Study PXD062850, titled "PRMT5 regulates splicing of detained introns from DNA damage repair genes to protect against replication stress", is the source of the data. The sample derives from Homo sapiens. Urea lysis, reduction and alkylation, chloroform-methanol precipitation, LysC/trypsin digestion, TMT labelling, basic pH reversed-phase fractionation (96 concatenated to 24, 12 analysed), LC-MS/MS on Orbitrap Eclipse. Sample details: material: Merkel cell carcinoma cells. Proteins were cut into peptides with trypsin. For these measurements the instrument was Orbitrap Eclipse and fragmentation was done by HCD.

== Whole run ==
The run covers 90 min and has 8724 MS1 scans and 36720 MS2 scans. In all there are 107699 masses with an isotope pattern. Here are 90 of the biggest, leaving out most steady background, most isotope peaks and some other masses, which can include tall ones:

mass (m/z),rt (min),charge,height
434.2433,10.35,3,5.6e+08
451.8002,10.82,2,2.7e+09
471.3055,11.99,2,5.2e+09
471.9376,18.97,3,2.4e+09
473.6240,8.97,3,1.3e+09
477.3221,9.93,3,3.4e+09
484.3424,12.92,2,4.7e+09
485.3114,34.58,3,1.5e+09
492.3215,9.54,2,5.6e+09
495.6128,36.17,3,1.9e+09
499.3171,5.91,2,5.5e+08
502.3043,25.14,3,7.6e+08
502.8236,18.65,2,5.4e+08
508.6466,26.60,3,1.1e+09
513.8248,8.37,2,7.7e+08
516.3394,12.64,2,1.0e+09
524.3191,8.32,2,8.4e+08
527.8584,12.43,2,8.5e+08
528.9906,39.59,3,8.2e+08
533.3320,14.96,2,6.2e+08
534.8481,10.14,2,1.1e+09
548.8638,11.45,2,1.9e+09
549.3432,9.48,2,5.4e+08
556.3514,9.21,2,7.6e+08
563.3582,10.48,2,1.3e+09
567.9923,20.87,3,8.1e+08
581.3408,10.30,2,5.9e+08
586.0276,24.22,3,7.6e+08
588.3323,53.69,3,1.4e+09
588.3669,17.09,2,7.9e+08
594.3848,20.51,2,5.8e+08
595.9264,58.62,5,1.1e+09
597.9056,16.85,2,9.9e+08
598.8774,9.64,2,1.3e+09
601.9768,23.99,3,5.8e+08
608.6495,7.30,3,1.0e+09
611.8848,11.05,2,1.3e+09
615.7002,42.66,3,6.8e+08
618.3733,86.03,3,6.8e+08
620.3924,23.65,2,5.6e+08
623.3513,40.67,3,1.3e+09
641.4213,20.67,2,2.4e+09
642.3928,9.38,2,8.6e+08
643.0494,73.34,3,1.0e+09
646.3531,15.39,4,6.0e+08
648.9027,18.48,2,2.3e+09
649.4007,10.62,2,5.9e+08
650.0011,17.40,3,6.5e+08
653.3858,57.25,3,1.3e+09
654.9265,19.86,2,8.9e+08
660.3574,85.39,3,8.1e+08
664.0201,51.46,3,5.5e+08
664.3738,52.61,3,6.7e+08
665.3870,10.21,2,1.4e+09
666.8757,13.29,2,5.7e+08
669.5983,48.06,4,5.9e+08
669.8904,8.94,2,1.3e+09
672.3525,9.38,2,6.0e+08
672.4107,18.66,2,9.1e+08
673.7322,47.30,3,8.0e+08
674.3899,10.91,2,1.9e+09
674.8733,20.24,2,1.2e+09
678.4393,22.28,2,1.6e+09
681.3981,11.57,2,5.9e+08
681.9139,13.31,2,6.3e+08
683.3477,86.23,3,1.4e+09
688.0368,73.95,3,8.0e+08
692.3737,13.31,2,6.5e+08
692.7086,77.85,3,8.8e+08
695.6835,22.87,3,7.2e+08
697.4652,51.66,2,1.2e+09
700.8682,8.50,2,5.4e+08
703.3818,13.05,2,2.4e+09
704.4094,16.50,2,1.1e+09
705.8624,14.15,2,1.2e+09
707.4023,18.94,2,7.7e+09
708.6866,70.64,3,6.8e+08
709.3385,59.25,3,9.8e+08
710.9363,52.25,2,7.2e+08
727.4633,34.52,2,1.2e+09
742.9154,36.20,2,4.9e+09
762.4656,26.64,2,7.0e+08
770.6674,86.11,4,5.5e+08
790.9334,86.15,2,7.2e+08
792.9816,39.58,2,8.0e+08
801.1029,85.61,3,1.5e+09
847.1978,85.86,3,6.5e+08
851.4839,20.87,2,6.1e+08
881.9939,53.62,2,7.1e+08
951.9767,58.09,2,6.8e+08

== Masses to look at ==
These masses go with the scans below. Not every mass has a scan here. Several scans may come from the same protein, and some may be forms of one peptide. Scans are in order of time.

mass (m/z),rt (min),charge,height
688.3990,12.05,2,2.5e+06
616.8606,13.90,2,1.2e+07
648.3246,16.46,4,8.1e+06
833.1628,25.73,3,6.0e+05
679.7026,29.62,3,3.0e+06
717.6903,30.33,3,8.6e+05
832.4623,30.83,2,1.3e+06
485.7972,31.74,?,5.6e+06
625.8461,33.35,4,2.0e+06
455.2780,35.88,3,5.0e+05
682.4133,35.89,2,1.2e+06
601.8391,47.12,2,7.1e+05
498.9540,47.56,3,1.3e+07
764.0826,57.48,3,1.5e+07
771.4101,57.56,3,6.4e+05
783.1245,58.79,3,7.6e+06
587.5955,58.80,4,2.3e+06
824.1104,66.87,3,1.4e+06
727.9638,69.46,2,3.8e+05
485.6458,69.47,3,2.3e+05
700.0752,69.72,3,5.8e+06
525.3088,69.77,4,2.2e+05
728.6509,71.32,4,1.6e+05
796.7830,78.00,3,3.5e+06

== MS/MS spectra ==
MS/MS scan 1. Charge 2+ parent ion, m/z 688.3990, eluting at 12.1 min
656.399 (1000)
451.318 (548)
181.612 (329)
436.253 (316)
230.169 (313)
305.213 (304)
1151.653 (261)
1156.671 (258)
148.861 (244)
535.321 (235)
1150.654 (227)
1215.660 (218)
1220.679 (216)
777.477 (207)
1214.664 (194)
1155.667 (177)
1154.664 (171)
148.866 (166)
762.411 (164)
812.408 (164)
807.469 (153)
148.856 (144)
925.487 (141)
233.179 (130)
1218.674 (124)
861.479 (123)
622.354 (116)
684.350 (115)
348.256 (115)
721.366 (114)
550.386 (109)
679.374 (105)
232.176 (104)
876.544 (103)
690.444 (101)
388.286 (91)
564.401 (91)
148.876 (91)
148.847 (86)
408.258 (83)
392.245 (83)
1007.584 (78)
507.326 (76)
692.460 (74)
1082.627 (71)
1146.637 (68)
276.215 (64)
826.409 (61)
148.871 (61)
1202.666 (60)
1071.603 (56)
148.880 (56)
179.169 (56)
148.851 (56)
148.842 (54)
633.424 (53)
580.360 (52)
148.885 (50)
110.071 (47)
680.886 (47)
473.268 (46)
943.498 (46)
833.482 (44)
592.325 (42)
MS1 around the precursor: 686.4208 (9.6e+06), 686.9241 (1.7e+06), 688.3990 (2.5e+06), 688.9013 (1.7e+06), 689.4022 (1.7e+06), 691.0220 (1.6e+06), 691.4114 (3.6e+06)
Potential peptides:
1) (+304.21)-MVSGM(+15.99)VK(+304.21) | confident
Peak labels:
| m/z | ion |
|---|---|
| 656.399 | precursor-CH4SO++ |
| 451.318 | y1 |
| 436.253 | b1 |
| 305.213 | tag ion |
| 535.321 | b2 |
| 777.477 | y5-CH4SO |
| 762.411 | b5-CH4SO |
| 861.479 | b6-CH4SO |
| 622.354 | b3 |
| 550.386 | y2 |
| 679.374 | b4 |
| 876.544 | y6-CH4SO |
| 690.444 | y4-CH4SO |
| 408.258 | a1 |
| 507.326 | a2 |
| 826.409 | b5 |
| 633.424 | y3-CH4SO |

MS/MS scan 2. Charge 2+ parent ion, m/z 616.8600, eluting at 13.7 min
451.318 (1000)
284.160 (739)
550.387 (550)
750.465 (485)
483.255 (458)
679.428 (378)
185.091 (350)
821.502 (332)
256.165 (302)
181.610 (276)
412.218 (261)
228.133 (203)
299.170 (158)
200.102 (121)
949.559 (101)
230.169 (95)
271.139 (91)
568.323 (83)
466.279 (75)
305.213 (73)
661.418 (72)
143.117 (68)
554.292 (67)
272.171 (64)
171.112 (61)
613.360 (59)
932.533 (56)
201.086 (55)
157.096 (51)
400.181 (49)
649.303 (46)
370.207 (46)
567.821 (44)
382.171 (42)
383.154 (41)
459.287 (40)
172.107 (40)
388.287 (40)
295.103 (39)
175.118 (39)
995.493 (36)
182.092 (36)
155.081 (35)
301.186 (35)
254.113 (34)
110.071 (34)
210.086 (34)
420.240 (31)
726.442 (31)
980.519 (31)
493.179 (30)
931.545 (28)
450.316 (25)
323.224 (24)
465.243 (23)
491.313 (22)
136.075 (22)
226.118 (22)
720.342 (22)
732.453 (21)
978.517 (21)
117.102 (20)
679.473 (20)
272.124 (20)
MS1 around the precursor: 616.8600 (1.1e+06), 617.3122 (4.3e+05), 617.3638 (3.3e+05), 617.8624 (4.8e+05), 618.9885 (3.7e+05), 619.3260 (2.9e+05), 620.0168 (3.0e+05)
Potential peptides:
1) (+42.01)-AAVQAAEVK(+304.21) | confident
Peak labels:
| m/z | ion |
|---|---|
| 451.318 | y1 |
| 284.160 | b3 |
| 550.387 | y2 |
| 750.465 | y4 |
| 483.255 | b5 |
| 679.428 | y3 |
| 185.091 | b2 |
| 821.502 | y5 |
| 256.165 | a3 |
| 412.218 | b4 |
| 228.133 | int(VQ) |
| 299.170 | int(AVQ) |
| 200.102 | int(QA) |
| 949.559 | y6 |
| 271.139 | int(QAA) |
| 466.279 | y6-H2O++ |
| 305.213 | tag ion |
| 661.418 | y3-H2O |
| 143.117 | int(AV-CO) |
| 554.292 | b6 |
| 171.112 | int(AV) |
| 932.533 | y6-NH3 |
| 201.086 | int(AE) |
| 157.096 | a2 |
| 400.181 | int(QAAE) |
| 370.207 | int(AVQA) |
| 172.107 | int(QA-CO) |
| 254.113 | int(AAE-H2O) |
| 931.545 | y6-H2O |
| 465.243 | b5-H2O |
| 732.453 | y4-H2O |
| 272.124 | int(AAE) |

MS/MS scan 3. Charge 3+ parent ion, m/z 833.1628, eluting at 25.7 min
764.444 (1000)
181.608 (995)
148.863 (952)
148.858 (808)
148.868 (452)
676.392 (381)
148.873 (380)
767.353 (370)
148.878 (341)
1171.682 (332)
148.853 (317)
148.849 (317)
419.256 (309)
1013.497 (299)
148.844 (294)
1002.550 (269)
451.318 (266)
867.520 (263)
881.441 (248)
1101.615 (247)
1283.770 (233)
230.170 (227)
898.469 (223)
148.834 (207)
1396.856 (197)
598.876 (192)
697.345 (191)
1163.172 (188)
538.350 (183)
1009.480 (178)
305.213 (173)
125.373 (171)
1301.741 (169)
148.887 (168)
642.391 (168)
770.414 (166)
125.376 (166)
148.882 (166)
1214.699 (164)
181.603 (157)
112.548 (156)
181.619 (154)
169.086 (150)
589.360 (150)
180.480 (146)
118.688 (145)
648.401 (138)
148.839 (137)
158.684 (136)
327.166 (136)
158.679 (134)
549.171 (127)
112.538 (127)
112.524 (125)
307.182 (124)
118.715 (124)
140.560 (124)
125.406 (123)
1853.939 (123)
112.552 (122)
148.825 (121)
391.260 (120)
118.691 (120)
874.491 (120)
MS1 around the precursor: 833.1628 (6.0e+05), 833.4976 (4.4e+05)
Potential peptides:
1) (+304.21)-NLGSPTQVISK(+304.21)PESK(+304.21) | confident
Peak labels:
| m/z | ion |
|---|---|
| 764.444 | y4 |
| 676.392 | b4 |
| 419.256 | b1 |
| 1002.550 | b7 |
| 451.318 | y1 |
| 867.520 | b11++ |
| 1101.615 | b8 |
| 1283.770 | y6 |
| 1396.856 | y7 |
| 598.876 | y5++ |
| 538.350 | y2 |
| 305.213 | tag ion |
| 1301.741 | b10 |
| 642.391 | y6++ |
| 1214.699 | b9 |
| 589.360 | b3 |
| 648.401 | a4 |
| 327.166 | int(PTQ) |
| 391.260 | a1 |
| 874.491 | b6 |

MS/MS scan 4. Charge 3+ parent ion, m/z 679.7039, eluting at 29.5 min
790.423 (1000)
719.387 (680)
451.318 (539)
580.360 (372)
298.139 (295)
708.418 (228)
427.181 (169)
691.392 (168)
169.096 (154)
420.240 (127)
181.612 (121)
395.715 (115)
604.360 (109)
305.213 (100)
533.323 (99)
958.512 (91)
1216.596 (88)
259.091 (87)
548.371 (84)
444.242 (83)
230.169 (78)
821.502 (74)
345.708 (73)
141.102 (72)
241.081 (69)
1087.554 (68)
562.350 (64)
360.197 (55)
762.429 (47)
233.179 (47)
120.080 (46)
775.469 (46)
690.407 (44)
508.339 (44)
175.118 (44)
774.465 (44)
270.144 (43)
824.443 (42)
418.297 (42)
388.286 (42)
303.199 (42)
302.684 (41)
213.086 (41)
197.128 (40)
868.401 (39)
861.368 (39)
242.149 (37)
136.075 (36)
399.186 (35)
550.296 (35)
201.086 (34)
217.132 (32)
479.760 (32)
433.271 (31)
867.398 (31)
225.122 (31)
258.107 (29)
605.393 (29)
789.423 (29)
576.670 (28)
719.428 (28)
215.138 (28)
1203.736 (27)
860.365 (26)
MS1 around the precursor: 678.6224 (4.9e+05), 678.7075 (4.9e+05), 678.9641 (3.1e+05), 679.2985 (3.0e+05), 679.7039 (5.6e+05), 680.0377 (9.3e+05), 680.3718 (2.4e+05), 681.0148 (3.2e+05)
Potential peptides:
1) (+304.21)-DLADAPAEELQEK(+304.21) | confident
Peak labels:
| m/z | ion |
|---|---|
| 790.423 | b5 |
| 719.387 | b4 |
| 451.318 | y1 |
| 580.360 | y2 |
| 298.139 | int(PAE) |
| 708.418 | y3 |
| 427.181 | int(PAEE) |
| 691.392 | y3-NH3 |
| 169.096 | int(AP) |
| 420.240 | b1 |
| 604.360 | b3 |
| 305.213 | tag ion |
| 533.323 | b2 |
| 958.512 | b7 |
| 1216.596 | b9 |
| 259.091 | int(EE) |
| 821.502 | y4 |
| 345.708 | y3-H2O++ |
| 141.102 | int(AP-CO) |
| 241.081 | int(EE-H2O) |
| 1087.554 | b8 |
| 562.350 | y2-H2O |
| 762.429 | a5 |
| 690.407 | y3-H2O |
| 242.149 | int(LQ) |
| 201.086 | int(AE) |
| 258.107 | int(QE) |

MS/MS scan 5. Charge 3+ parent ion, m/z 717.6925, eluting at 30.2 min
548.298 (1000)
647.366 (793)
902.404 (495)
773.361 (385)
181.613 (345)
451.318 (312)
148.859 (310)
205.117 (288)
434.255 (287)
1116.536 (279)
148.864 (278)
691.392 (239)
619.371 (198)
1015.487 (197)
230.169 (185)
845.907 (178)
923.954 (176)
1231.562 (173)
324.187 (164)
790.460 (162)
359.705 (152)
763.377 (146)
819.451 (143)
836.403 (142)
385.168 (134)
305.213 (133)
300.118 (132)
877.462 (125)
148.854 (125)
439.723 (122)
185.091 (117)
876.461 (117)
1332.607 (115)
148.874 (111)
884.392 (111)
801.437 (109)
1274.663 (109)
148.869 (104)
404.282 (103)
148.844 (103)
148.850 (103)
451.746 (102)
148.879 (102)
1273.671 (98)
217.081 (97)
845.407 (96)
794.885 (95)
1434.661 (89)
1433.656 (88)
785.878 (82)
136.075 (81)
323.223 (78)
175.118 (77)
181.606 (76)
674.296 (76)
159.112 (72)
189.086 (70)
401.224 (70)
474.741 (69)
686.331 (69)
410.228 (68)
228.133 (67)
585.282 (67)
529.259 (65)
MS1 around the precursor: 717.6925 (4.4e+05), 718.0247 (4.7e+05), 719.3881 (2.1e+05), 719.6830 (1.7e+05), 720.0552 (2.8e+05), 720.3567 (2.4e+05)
Potential peptides: no reliable match

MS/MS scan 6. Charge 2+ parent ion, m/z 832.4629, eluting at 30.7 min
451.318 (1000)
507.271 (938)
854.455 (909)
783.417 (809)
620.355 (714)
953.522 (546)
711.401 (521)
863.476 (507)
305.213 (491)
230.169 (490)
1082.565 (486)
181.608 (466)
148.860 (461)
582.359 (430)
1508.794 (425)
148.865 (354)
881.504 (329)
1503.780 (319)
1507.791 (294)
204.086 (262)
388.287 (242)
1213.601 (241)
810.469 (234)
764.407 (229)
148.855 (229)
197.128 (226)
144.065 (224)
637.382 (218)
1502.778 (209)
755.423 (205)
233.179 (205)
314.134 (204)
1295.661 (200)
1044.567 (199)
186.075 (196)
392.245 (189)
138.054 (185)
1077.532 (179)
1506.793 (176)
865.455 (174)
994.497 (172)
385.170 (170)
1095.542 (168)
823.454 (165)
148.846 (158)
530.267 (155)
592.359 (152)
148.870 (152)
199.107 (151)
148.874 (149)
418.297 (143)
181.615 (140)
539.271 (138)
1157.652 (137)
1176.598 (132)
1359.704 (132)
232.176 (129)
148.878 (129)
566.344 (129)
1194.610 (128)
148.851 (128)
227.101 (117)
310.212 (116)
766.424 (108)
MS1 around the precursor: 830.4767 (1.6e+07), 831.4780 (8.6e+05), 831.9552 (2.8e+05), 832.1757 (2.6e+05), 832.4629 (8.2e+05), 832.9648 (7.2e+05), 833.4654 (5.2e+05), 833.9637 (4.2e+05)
Potential peptides:
1) (+304.21)-SDLYAVEMK(+304.21) | confident
Peak labels:
| m/z | ion |
|---|---|
| 451.318 | y1 |
| 507.271 | b2 |
| 854.455 | b5 |
| 783.417 | b4 |
| 620.355 | b3 |
| 953.522 | b6 |
| 711.401 | y3 |
| 305.213 | tag ion |
| 1082.565 | b7 |
| 582.359 | y2 |
| 881.504 | y5 |
| 1213.601 | b8 |
| 810.469 | y4 |
| 755.423 | a4 |
| 1044.567 | y6 |
| 392.245 | b1 |
| 823.454 | precursor-H2O++ |
| 592.359 | a3 |
| 1157.652 | y7 |

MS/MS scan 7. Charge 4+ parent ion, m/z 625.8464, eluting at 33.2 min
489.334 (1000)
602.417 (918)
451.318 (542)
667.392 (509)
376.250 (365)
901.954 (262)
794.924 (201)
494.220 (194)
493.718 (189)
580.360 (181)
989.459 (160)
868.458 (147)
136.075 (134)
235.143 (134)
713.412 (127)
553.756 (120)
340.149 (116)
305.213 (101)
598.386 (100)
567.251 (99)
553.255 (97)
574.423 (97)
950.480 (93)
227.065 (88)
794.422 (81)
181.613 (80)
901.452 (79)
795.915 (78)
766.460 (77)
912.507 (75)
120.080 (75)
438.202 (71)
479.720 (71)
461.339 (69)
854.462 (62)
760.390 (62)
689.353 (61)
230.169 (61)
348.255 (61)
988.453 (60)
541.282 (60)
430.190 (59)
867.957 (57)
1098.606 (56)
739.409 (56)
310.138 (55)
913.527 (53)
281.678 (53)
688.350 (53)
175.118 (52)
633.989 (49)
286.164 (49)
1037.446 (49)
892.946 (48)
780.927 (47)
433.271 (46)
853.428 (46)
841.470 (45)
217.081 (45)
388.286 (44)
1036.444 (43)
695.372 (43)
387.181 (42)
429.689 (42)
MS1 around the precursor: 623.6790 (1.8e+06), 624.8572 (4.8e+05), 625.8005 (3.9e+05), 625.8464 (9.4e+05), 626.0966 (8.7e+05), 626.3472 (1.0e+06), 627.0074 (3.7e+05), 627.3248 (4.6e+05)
Potential peptides:
1) (+304.21)-ALLPPDAEGPHGQFVSEK(+304.21) | confident
Peak labels:
| m/z | ion |
|---|---|
| 489.334 | b2 |
| 602.417 | b3 |
| 451.318 | y1 |
| 667.392 | y3 |
| 376.250 | b1 |
| 580.360 | y2 |
| 305.213 | tag ion |
| 574.423 | a3 |
| 794.422 | b13++ |
| 901.452 | y14++ |
| 766.460 | y4 |
| 120.080 | imm. F |
| 461.339 | a2 |
| 348.255 | a1 |
| 867.957 | b14++ |
| 1098.606 | y7 |
| 310.138 | int(PPD) |
| 913.527 | y5 |
| 281.678 | y2-H2O++ |
| 892.946 | y14-NH3++ |
| 217.081 | int(SE) |
| 695.372 | y10++ |

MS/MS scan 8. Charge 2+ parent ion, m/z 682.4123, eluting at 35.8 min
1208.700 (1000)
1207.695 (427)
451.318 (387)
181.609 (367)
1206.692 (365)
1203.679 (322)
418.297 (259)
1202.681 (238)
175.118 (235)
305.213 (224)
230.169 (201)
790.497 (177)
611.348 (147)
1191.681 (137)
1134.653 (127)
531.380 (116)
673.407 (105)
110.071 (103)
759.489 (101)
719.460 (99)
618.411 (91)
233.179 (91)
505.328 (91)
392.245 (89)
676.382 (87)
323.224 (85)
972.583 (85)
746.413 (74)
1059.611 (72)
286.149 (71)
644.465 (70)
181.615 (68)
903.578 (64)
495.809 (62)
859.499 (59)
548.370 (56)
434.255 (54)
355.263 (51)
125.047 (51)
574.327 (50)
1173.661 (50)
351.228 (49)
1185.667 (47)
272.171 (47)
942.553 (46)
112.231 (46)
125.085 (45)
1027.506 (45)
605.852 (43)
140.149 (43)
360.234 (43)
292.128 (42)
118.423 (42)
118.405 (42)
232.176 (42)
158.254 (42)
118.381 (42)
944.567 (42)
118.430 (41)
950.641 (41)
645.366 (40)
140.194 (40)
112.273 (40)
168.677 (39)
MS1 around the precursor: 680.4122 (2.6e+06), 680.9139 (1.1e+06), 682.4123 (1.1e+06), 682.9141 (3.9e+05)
Potential peptides:
1) (+304.21)-SLLTAISAQR | confident
Peak labels:
| m/z | ion |
|---|---|
| 175.118 | y1 |
| 305.213 | tag ion |
| 790.497 | b5 |
| 673.407 | precursor-H2O++ |
| 719.460 | b4 |
| 618.411 | b3 |
| 505.328 | b2 |
| 392.245 | b1 |
| 972.583 | y9 |
| 746.413 | y7 |
| 286.149 | y2-NH3 |
| 903.578 | b6 |
| 859.499 | y8 |
| 574.327 | y5 |
| 645.366 | y6 |

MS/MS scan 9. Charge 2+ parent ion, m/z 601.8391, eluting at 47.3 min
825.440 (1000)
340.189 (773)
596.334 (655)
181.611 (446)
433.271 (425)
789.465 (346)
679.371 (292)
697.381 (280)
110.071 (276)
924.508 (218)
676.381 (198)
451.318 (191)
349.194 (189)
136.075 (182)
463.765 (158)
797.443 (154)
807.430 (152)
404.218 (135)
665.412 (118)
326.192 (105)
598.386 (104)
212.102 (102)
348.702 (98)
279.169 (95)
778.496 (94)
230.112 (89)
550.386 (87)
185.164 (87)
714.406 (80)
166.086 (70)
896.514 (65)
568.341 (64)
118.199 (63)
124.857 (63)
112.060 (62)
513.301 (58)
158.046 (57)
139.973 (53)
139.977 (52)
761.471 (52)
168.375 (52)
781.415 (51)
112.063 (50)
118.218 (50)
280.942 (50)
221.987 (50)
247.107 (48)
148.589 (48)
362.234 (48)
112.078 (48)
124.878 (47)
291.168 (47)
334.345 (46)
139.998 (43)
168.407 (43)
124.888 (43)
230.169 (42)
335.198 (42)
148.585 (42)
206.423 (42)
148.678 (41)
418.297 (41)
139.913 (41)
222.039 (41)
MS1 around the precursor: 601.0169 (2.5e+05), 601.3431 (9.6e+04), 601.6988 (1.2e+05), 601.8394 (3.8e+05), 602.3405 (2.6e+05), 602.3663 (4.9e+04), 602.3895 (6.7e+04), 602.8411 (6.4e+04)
Potential peptides:
1) (+304.21)-GAYTQVIF | confident
Peak labels:
| m/z | ion |
|---|---|
| 825.440 | b5 |
| 596.334 | b3 |
| 433.271 | b2 |
| 679.371 | b4-H2O |
| 697.381 | b4 |
| 924.508 | b6 |
| 136.075 | imm. Y |
| 797.443 | a5 |
| 807.430 | b5-H2O |
| 279.169 | y2 |
| 166.086 | y1 |
| 896.514 | a6 |
| 568.341 | a3 |
| 362.234 | b1 |

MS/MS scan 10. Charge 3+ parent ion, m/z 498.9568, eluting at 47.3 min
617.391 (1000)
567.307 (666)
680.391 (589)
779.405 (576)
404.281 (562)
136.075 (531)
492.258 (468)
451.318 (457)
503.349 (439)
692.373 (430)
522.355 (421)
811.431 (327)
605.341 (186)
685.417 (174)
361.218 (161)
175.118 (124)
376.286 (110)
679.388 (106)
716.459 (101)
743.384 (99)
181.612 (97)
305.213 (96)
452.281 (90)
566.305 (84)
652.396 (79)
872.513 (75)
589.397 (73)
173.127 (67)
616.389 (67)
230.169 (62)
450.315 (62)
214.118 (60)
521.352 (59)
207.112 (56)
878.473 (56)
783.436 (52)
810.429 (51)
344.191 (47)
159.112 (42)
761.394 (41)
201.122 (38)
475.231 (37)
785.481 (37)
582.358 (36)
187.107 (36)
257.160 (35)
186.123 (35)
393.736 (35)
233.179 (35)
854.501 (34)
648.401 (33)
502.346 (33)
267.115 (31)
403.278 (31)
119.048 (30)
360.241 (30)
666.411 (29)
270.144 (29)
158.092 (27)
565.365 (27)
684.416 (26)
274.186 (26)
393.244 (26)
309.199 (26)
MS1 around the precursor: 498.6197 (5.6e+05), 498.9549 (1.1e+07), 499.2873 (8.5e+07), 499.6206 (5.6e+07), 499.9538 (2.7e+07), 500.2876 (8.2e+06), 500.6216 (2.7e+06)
Potential peptides:
1) (+304.21)-VVNVSSIMSVR | confident
Peak labels:
| m/z | ion |
|---|---|
| 617.391 | b3 |
| 779.405 | y7 |
| 404.281 | b1 |
| 492.258 | y4 |
| 503.349 | b2 |
| 692.373 | y6 |
| 605.341 | y5 |
| 361.218 | y3 |
| 175.118 | y1 |
| 376.286 | a1 |
| 716.459 | b4 |
| 305.213 | tag ion |
| 872.513 | b6-H2O |
| 589.397 | a3 |
| 173.127 | int(SI-CO) |
| 214.118 | int(VN) |
| 878.473 | y8 |
| 344.191 | y3-NH3 |
| 159.112 | int(VS-CO) |
| 761.394 | y7-H2O |
| 201.122 | int(SI) |
| 475.231 | y4-NH3 |
| 785.481 | b5-H2O |
| 187.107 | int(VS) |
| 257.160 | y2-NH3 |
| 186.123 | int(VN-CO) |
| 158.092 | y1-NH3 |
| 274.186 | y2 |

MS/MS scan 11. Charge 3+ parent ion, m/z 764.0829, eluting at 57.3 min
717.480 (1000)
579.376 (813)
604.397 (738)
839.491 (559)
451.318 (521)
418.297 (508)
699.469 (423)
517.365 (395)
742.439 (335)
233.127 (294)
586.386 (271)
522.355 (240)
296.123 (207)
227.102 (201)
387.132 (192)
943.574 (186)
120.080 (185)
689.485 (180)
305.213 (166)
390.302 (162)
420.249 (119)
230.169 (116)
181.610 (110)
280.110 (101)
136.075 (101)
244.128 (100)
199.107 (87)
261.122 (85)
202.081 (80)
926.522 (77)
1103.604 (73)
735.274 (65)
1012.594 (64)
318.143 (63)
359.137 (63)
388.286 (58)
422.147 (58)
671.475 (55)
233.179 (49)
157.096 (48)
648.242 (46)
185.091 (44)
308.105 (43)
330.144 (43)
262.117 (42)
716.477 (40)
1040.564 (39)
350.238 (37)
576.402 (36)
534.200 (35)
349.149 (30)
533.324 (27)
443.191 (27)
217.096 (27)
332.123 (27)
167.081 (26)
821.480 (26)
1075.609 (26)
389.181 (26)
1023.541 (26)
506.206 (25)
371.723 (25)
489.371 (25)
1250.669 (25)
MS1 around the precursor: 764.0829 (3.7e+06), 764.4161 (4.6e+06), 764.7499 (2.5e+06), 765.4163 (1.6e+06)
Potential peptides:
1) (+304.21)-IVSLPEC(+57.02)FNSPYGAK(+304.21) | confident
Peak labels:
| m/z | ion |
|---|---|
| 717.480 | b4 |
| 579.376 | y3 |
| 604.397 | b3 |
| 839.491 | y5 |
| 451.318 | y1 |
| 418.297 | b1 |
| 699.469 | b4-H2O |
| 517.365 | b2 |
| 742.439 | y4 |
| 233.127 | int(PY-CO) |
| 586.386 | b3-H2O |
| 522.355 | y2 |
| 227.102 | int(PE) |
| 387.132 | int(PEC(+57.02)) |
| 943.574 | b6 |
| 120.080 | imm. F |
| 689.485 | a4 |
| 305.213 | tag ion |
| 390.302 | a1 |
| 420.249 | y5++ |
| 280.110 | int(C(+57.02)F-CO) |
| 136.075 | imm. Y |
| 199.107 | int(PE-CO) |
| 261.122 | int(PY) |
| 202.081 | int(NS) |
| 926.522 | y6 |
| 1103.604 | b7 |
| 735.274 | int(PEC(+57.02)FNS) |
| 318.143 | int(PYG) |
| 422.147 | int(C(+57.02)FN) |
| 157.096 | int(SP-CO) |
| 648.242 | int(PEC(+57.02)FN) |
| 185.091 | int(SP) |
| 308.105 | int(C(+57.02)F) |
| 262.117 | int(FN) |
| 1040.564 | y7 |
| 576.402 | a3 |
| 534.200 | int(PEC(+57.02)F) |
| 349.149 | int(FNS) |
| 167.081 | int(SP-H2O) |
| 1075.609 | a7 |
| 389.181 | int(PYGA) |
| 1023.541 | y7-NH3 |
| 371.723 | y4++ |
| 489.371 | a2 |
| 1250.669 | b8 |

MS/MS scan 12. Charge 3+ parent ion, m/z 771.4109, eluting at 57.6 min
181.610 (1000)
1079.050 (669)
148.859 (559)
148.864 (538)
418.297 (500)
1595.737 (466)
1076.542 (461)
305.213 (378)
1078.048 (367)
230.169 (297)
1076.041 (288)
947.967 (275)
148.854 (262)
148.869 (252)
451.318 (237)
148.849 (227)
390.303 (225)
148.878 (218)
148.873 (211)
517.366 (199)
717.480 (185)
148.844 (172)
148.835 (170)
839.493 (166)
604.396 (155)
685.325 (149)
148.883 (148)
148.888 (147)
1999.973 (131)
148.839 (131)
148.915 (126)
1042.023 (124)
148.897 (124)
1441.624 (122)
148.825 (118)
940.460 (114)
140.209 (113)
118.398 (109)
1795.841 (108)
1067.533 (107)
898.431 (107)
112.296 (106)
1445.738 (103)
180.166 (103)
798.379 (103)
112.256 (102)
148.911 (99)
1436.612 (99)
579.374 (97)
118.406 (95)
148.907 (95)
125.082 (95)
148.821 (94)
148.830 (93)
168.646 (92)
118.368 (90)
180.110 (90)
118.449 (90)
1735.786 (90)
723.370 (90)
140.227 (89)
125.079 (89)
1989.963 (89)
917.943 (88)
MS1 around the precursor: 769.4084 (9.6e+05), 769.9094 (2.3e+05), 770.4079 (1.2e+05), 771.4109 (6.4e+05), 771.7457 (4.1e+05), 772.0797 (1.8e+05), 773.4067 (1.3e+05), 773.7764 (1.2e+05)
Relative to scan 11, the neutral mass is about 21.98 Da heavier. Recurring here: that scan's b1, b2, b3, b4, y1, y3 and y5.
Potential peptides:
1) (+304.21)-IVSLPEC(+57.02)FNSPYGAK(+304.21) + a sodium ion in place of a proton (+21.982 Da) (site open) | probable
Peak labels:
| m/z | ion |
|---|---|
| 418.297 | b1 |
| 1595.737 | y11 |
| 305.213 | tag ion |
| 947.967 | y14++ |
| 451.318 | y1 |
| 390.303 | a1 |
| 517.366 | b2 |
| 717.480 | b4 |
| 839.493 | y5 |
| 604.396 | b3 |
| 1795.841 | y13 |
| 898.431 | y13++ |
| 798.379 | y11++ |
| 579.374 | y3 |

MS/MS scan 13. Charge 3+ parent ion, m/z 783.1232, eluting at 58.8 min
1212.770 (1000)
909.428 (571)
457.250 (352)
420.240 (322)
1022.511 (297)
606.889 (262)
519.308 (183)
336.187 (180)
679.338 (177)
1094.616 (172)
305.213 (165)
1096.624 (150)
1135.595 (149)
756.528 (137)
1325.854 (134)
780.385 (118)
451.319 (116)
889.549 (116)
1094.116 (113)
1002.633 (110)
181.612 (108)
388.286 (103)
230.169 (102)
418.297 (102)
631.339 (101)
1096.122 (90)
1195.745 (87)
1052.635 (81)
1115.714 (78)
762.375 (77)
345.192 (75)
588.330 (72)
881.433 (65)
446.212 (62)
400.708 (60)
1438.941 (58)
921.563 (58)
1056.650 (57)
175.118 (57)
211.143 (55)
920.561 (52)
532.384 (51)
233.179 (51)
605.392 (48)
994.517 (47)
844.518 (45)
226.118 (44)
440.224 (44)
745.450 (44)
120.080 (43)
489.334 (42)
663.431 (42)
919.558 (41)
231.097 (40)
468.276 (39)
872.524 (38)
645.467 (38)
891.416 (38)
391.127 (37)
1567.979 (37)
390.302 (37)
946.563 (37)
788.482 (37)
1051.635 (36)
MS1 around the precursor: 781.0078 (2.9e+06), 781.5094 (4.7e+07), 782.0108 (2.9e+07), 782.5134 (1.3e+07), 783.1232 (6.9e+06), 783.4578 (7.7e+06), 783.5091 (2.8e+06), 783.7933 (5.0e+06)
Potential peptides:
1) (+304.21)-DVC(+57.02)TELLPLIK(+304.21)PQGR | confident
Peak labels:
| m/z | ion |
|---|---|
| 1212.770 | y8 |
| 909.428 | b5 |
| 457.250 | y4 |
| 420.240 | b1 |
| 1022.511 | b6 |
| 606.889 | y8++ |
| 519.308 | b2 |
| 679.338 | b3 |
| 305.213 | tag ion |
| 1135.595 | b7 |
| 756.528 | int(PLIK(+304.21)) |
| 1325.854 | y9 |
| 780.385 | b4 |
| 889.549 | y5 |
| 1002.633 | y6 |
| 1195.745 | y8-NH3 |
| 1115.714 | y7 |
| 762.375 | b4-H2O |
| 881.433 | a5 |
| 1438.941 | y10 |
| 175.118 | y1 |
| 211.143 | int(LP) |
| 994.517 | a6 |
| 226.118 | int(PQ) |
| 440.224 | y4-NH3 |
| 663.431 | y9++ |
| 231.097 | int(TE) |
| 872.524 | y5-NH3 |
| 891.416 | b5-H2O |
| 391.127 | int(C(+57.02)TE) |
| 1567.979 | y11 |

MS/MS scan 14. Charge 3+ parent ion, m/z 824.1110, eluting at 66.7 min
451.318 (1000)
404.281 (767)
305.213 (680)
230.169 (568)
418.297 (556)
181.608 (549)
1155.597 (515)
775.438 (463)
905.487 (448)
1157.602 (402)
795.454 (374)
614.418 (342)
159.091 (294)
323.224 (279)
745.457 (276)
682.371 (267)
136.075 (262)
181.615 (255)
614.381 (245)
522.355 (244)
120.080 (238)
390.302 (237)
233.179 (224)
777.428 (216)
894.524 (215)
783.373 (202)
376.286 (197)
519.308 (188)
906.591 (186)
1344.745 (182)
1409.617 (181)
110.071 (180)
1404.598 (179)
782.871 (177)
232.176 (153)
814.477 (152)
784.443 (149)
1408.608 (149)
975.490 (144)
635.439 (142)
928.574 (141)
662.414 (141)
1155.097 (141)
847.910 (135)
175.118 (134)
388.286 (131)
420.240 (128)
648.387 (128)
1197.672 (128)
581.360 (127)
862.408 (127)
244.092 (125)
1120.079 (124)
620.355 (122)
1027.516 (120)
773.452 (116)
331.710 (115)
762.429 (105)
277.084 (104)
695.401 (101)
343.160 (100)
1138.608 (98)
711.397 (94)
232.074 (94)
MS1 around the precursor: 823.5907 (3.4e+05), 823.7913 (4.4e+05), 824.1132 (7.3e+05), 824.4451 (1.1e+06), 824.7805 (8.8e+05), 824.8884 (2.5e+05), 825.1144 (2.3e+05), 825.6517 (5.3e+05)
Potential peptides:
1) (+304.21)-LYNTC(+57.02)AVFGPDGTLLAK(+304.21), carrying a sodium ion in place of a proton (+21.982 Da) at an undetermined site | probable
Peak labels:
| m/z | ion |
|---|---|
| 451.318 | y1 |
| 305.213 | tag ion |
| 418.297 | b1 |
| 136.075 | imm. Y |
| 522.355 | y2 |
| 120.080 | imm. F |
| 390.302 | a1 |
| 906.591 | y6 |
| 1344.745 | y10 |
| 635.439 | y3 |
| 1197.672 | y9 |
| 581.360 | b2 |
| 1027.516 | b6 |
| 695.401 | b3 |

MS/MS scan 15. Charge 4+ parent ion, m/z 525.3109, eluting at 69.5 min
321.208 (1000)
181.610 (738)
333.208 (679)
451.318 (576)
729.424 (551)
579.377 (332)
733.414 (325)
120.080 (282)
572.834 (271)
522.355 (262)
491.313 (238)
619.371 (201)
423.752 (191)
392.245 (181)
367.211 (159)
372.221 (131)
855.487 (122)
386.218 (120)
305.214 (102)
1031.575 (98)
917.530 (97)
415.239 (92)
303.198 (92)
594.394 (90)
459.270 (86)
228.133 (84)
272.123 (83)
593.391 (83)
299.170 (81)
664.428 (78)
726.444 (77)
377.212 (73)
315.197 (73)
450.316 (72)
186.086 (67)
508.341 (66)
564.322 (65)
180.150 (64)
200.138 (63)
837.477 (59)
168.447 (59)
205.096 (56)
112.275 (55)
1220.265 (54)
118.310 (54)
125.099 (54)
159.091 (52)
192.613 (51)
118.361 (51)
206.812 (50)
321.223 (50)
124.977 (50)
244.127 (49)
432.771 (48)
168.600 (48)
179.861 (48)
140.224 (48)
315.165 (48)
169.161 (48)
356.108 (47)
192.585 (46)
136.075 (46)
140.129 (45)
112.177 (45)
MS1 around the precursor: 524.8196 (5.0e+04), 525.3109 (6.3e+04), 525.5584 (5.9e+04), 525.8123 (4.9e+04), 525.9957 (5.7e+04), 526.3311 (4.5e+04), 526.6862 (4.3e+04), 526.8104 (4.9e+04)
Potential peptides:
1) (+304.21)-SVQNLANLVEFGAK(+304.21) | probable
Peak labels:
| m/z | ion |
|---|---|
| 451.318 | y1 |
| 579.377 | y3 |
| 733.414 | b4 |
| 120.080 | imm. F |
| 522.355 | y2 |
| 491.313 | b2 |
| 619.371 | b3 |
| 392.245 | b1 |
| 855.487 | y5 |
| 305.214 | tag ion |
| 1031.575 | b7 |
| 917.530 | b6 |
| 299.170 | int(NLA) |
| 726.444 | y4 |
| 837.477 | y5-H2O |

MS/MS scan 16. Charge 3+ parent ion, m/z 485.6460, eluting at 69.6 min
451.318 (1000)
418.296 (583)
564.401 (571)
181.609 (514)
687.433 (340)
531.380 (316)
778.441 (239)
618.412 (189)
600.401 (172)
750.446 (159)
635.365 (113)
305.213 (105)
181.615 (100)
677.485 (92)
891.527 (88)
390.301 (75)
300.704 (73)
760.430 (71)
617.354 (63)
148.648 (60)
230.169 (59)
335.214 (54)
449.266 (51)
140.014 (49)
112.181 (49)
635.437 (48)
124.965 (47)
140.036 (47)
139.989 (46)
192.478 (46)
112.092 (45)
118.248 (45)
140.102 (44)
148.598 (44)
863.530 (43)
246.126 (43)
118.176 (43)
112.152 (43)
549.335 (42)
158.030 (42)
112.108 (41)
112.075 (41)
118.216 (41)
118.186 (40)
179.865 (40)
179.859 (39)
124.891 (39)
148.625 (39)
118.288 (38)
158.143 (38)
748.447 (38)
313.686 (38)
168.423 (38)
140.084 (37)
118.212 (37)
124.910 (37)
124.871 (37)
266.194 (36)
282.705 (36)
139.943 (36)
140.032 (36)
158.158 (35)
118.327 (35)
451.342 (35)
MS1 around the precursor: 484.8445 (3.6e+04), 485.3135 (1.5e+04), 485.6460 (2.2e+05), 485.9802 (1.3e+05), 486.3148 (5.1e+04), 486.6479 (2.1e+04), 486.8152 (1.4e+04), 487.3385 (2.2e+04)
Potential peptides:
1) (+304.21)-LLSC(+57.02)LLK(+304.21) | confident
Peak labels:
| m/z | ion |
|---|---|
| 451.318 | y1 |
| 418.296 | b1 |
| 564.401 | y2 |
| 531.380 | b2 |
| 778.441 | b4 |
| 618.412 | b3 |
| 600.401 | b3-H2O |
| 750.446 | a4 |
| 305.213 | tag ion |
| 677.485 | y3 |
| 891.527 | b5 |
| 390.301 | a1 |
| 760.430 | b4-H2O |
| 863.530 | a5 |
| 282.705 | y2++ |

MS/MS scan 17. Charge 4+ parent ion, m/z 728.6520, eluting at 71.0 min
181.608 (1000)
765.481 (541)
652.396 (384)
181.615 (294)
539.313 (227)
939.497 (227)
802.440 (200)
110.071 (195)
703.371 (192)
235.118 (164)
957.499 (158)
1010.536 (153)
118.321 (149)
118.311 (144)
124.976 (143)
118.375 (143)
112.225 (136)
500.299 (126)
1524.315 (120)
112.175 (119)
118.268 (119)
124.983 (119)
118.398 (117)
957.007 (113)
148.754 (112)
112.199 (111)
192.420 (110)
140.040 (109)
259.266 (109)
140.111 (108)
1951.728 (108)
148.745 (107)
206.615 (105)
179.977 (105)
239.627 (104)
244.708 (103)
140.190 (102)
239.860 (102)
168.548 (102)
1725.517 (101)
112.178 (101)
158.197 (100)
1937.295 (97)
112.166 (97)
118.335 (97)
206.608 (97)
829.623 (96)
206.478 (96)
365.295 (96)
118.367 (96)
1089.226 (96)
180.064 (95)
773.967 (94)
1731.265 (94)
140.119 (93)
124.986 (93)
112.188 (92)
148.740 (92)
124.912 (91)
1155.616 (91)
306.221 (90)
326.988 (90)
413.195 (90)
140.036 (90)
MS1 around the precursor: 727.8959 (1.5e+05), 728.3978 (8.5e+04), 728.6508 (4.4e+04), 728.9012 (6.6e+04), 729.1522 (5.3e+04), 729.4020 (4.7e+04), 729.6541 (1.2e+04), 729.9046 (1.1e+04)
Potential peptides:
1) (+304.21)-YALLPHLYTLFHQAHVAGETVAR | probable
Peak labels:
| m/z | ion |
|---|---|
| 765.481 | b4 |
| 652.396 | b3 |
| 539.313 | b2 |
| 939.497 | y9 |
| 802.440 | y8 |
| 110.071 | imm. H |
| 703.371 | y7 |
| 1010.536 | y10 |
| 500.299 | b6++ |
| 957.007 | y17++ |

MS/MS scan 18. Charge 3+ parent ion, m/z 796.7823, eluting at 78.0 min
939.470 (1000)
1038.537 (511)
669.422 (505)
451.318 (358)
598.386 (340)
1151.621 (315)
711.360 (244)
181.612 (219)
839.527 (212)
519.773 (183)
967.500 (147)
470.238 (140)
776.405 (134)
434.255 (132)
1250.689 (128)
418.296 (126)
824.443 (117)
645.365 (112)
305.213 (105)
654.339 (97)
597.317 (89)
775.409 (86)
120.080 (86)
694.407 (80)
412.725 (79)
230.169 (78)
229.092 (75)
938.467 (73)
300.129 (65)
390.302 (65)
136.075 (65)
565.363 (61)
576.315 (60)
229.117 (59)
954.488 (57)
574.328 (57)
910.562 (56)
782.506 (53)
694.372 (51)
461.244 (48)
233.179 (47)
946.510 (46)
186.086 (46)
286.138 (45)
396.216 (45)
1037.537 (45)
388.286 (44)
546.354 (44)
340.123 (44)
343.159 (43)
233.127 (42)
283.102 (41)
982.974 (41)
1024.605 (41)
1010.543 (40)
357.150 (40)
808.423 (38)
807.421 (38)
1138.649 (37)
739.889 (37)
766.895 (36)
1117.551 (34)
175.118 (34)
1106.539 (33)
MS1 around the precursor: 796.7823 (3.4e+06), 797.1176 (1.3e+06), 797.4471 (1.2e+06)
Potential peptides:
1) (+304.21)-EYGGLDVLVNNAGIAFK(+304.21) | confident
Peak labels:
| m/z | ion |
|---|---|
| 939.470 | b6 |
| 1038.537 | b7 |
| 669.422 | y3 |
| 451.318 | y1 |
| 598.386 | y2 |
| 1151.621 | b8 |
| 711.360 | b4 |
| 839.527 | y5 |
| 434.255 | b1 |
| 1250.689 | b9 |
| 824.443 | b5 |
| 305.213 | tag ion |
| 654.339 | b3 |
| 597.317 | b2 |
| 120.080 | imm. F |
| 229.092 | int(NN) |
| 300.129 | int(NNA) |
| 136.075 | imm. Y |
| 229.117 | int(LD) |
| 910.562 | y6 |
| 782.506 | y4 |
| 186.086 | int(NA) |
| 286.138 | int(GLD) |
| 343.159 | int(GGLD) |
| 1024.605 | y7 |
| 1010.543 | a7 |
| 357.150 | int(NNAG) |
| 1138.649 | y8 |

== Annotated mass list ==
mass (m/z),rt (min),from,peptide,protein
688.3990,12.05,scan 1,(+304.21)-MVSGM(+15.99)VK(+304.21),KARS1
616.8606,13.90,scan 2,(+42.01)-AAVQAAEVK(+304.21),KARS1
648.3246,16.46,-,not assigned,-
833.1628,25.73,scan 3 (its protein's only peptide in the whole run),(+304.21)-NLGSPTQVISK(+304.21)PESK(+304.21),TINF2 (rests on one peptide)
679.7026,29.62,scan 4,(+304.21)-DLADAPAEELQEK(+304.21),CRAMP1
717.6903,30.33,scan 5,not assigned,-
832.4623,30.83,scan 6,(+304.21)-SDLYAVEMK(+304.21),NIT2
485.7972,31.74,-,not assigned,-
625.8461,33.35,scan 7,(+304.21)-ALLPPDAEGPHGQFVSEK(+304.21),CBR1
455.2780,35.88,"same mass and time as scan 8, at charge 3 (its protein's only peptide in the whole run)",(+304.21)-SLLTAISAQR,CELSR2 (rests on one peptide)
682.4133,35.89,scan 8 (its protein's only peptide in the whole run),(+304.21)-SLLTAISAQR,CELSR2 (rests on one peptide)
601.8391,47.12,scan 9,(+304.21)-GAYTQVIF,GAA
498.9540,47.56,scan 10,(+304.21)-VVNVSSIMSVR,CBR1
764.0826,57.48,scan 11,(+304.21)-IVSLPEC(+57.02)FNSPYGAK(+304.21),NIT2
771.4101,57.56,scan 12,(+304.21)-IVSLPEC(+57.02)FNSPYGAK(+304.21) with a sodium ion in place of a proton (+21.982 Da); the site is not settled,NIT2
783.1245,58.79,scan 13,(+304.21)-DVC(+57.02)TELLPLIK(+304.21)PQGR,CBR1
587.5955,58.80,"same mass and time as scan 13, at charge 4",(+304.21)-DVC(+57.02)TELLPLIK(+304.21)PQGR,CBR1
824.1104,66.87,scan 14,(+304.21)-LYNTC(+57.02)AVFGPDGTLLAK(+304.21) with a sodium ion in place of a proton (+21.982 Da) (unlocalised),NIT2
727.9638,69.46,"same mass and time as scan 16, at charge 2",(+304.21)-LLSC(+57.02)LLK(+304.21),CRAMP1
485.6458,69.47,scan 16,(+304.21)-LLSC(+57.02)LLK(+304.21),CRAMP1
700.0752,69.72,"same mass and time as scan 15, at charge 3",(+304.21)-SVQNLANLVEFGAK(+304.21),RASA1
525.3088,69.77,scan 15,(+304.21)-SVQNLANLVEFGAK(+304.21),RASA1
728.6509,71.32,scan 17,(+304.21)-YALLPHLYTLFHQAHVAGETVAR,GAA
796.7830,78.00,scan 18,(+304.21)-EYGGLDVLVNNAGIAFK(+304.21),CBR1

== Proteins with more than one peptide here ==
- Scans 1 and 2: 2 peptides of Lysine--tRNA ligase (KARS1, Q15046). These scans cover residues 2-10 and 357-363 of its 597 residues.
- Scans 4 and 16: 2 peptides of Protein cramped-like (CRAMP1, Q96RY5). These scans cover residues 631-643 and 729-735 of its 1269 residues.
- Scans 6, 11, 12 and 14: 3 peptides of Omega-amidase NIT2 (NIT2, Q9NQR4). These scans cover residues 38-52, 93-109 and 266-274 of its 276 residues.
- Scans 7, 10, 13 and 18: 4 peptides of Carbonyl reductase [NADPH] 1 (CBR1, P16152). These scans cover residues 80-96, 120-145 and 255-272 of its 277 residues.
- Scans 9 and 17: 2 peptides of Lysosomal alpha-glucosidase (GAA, P10253). These scans cover residues 703-725 and 871-878 of its 952 residues.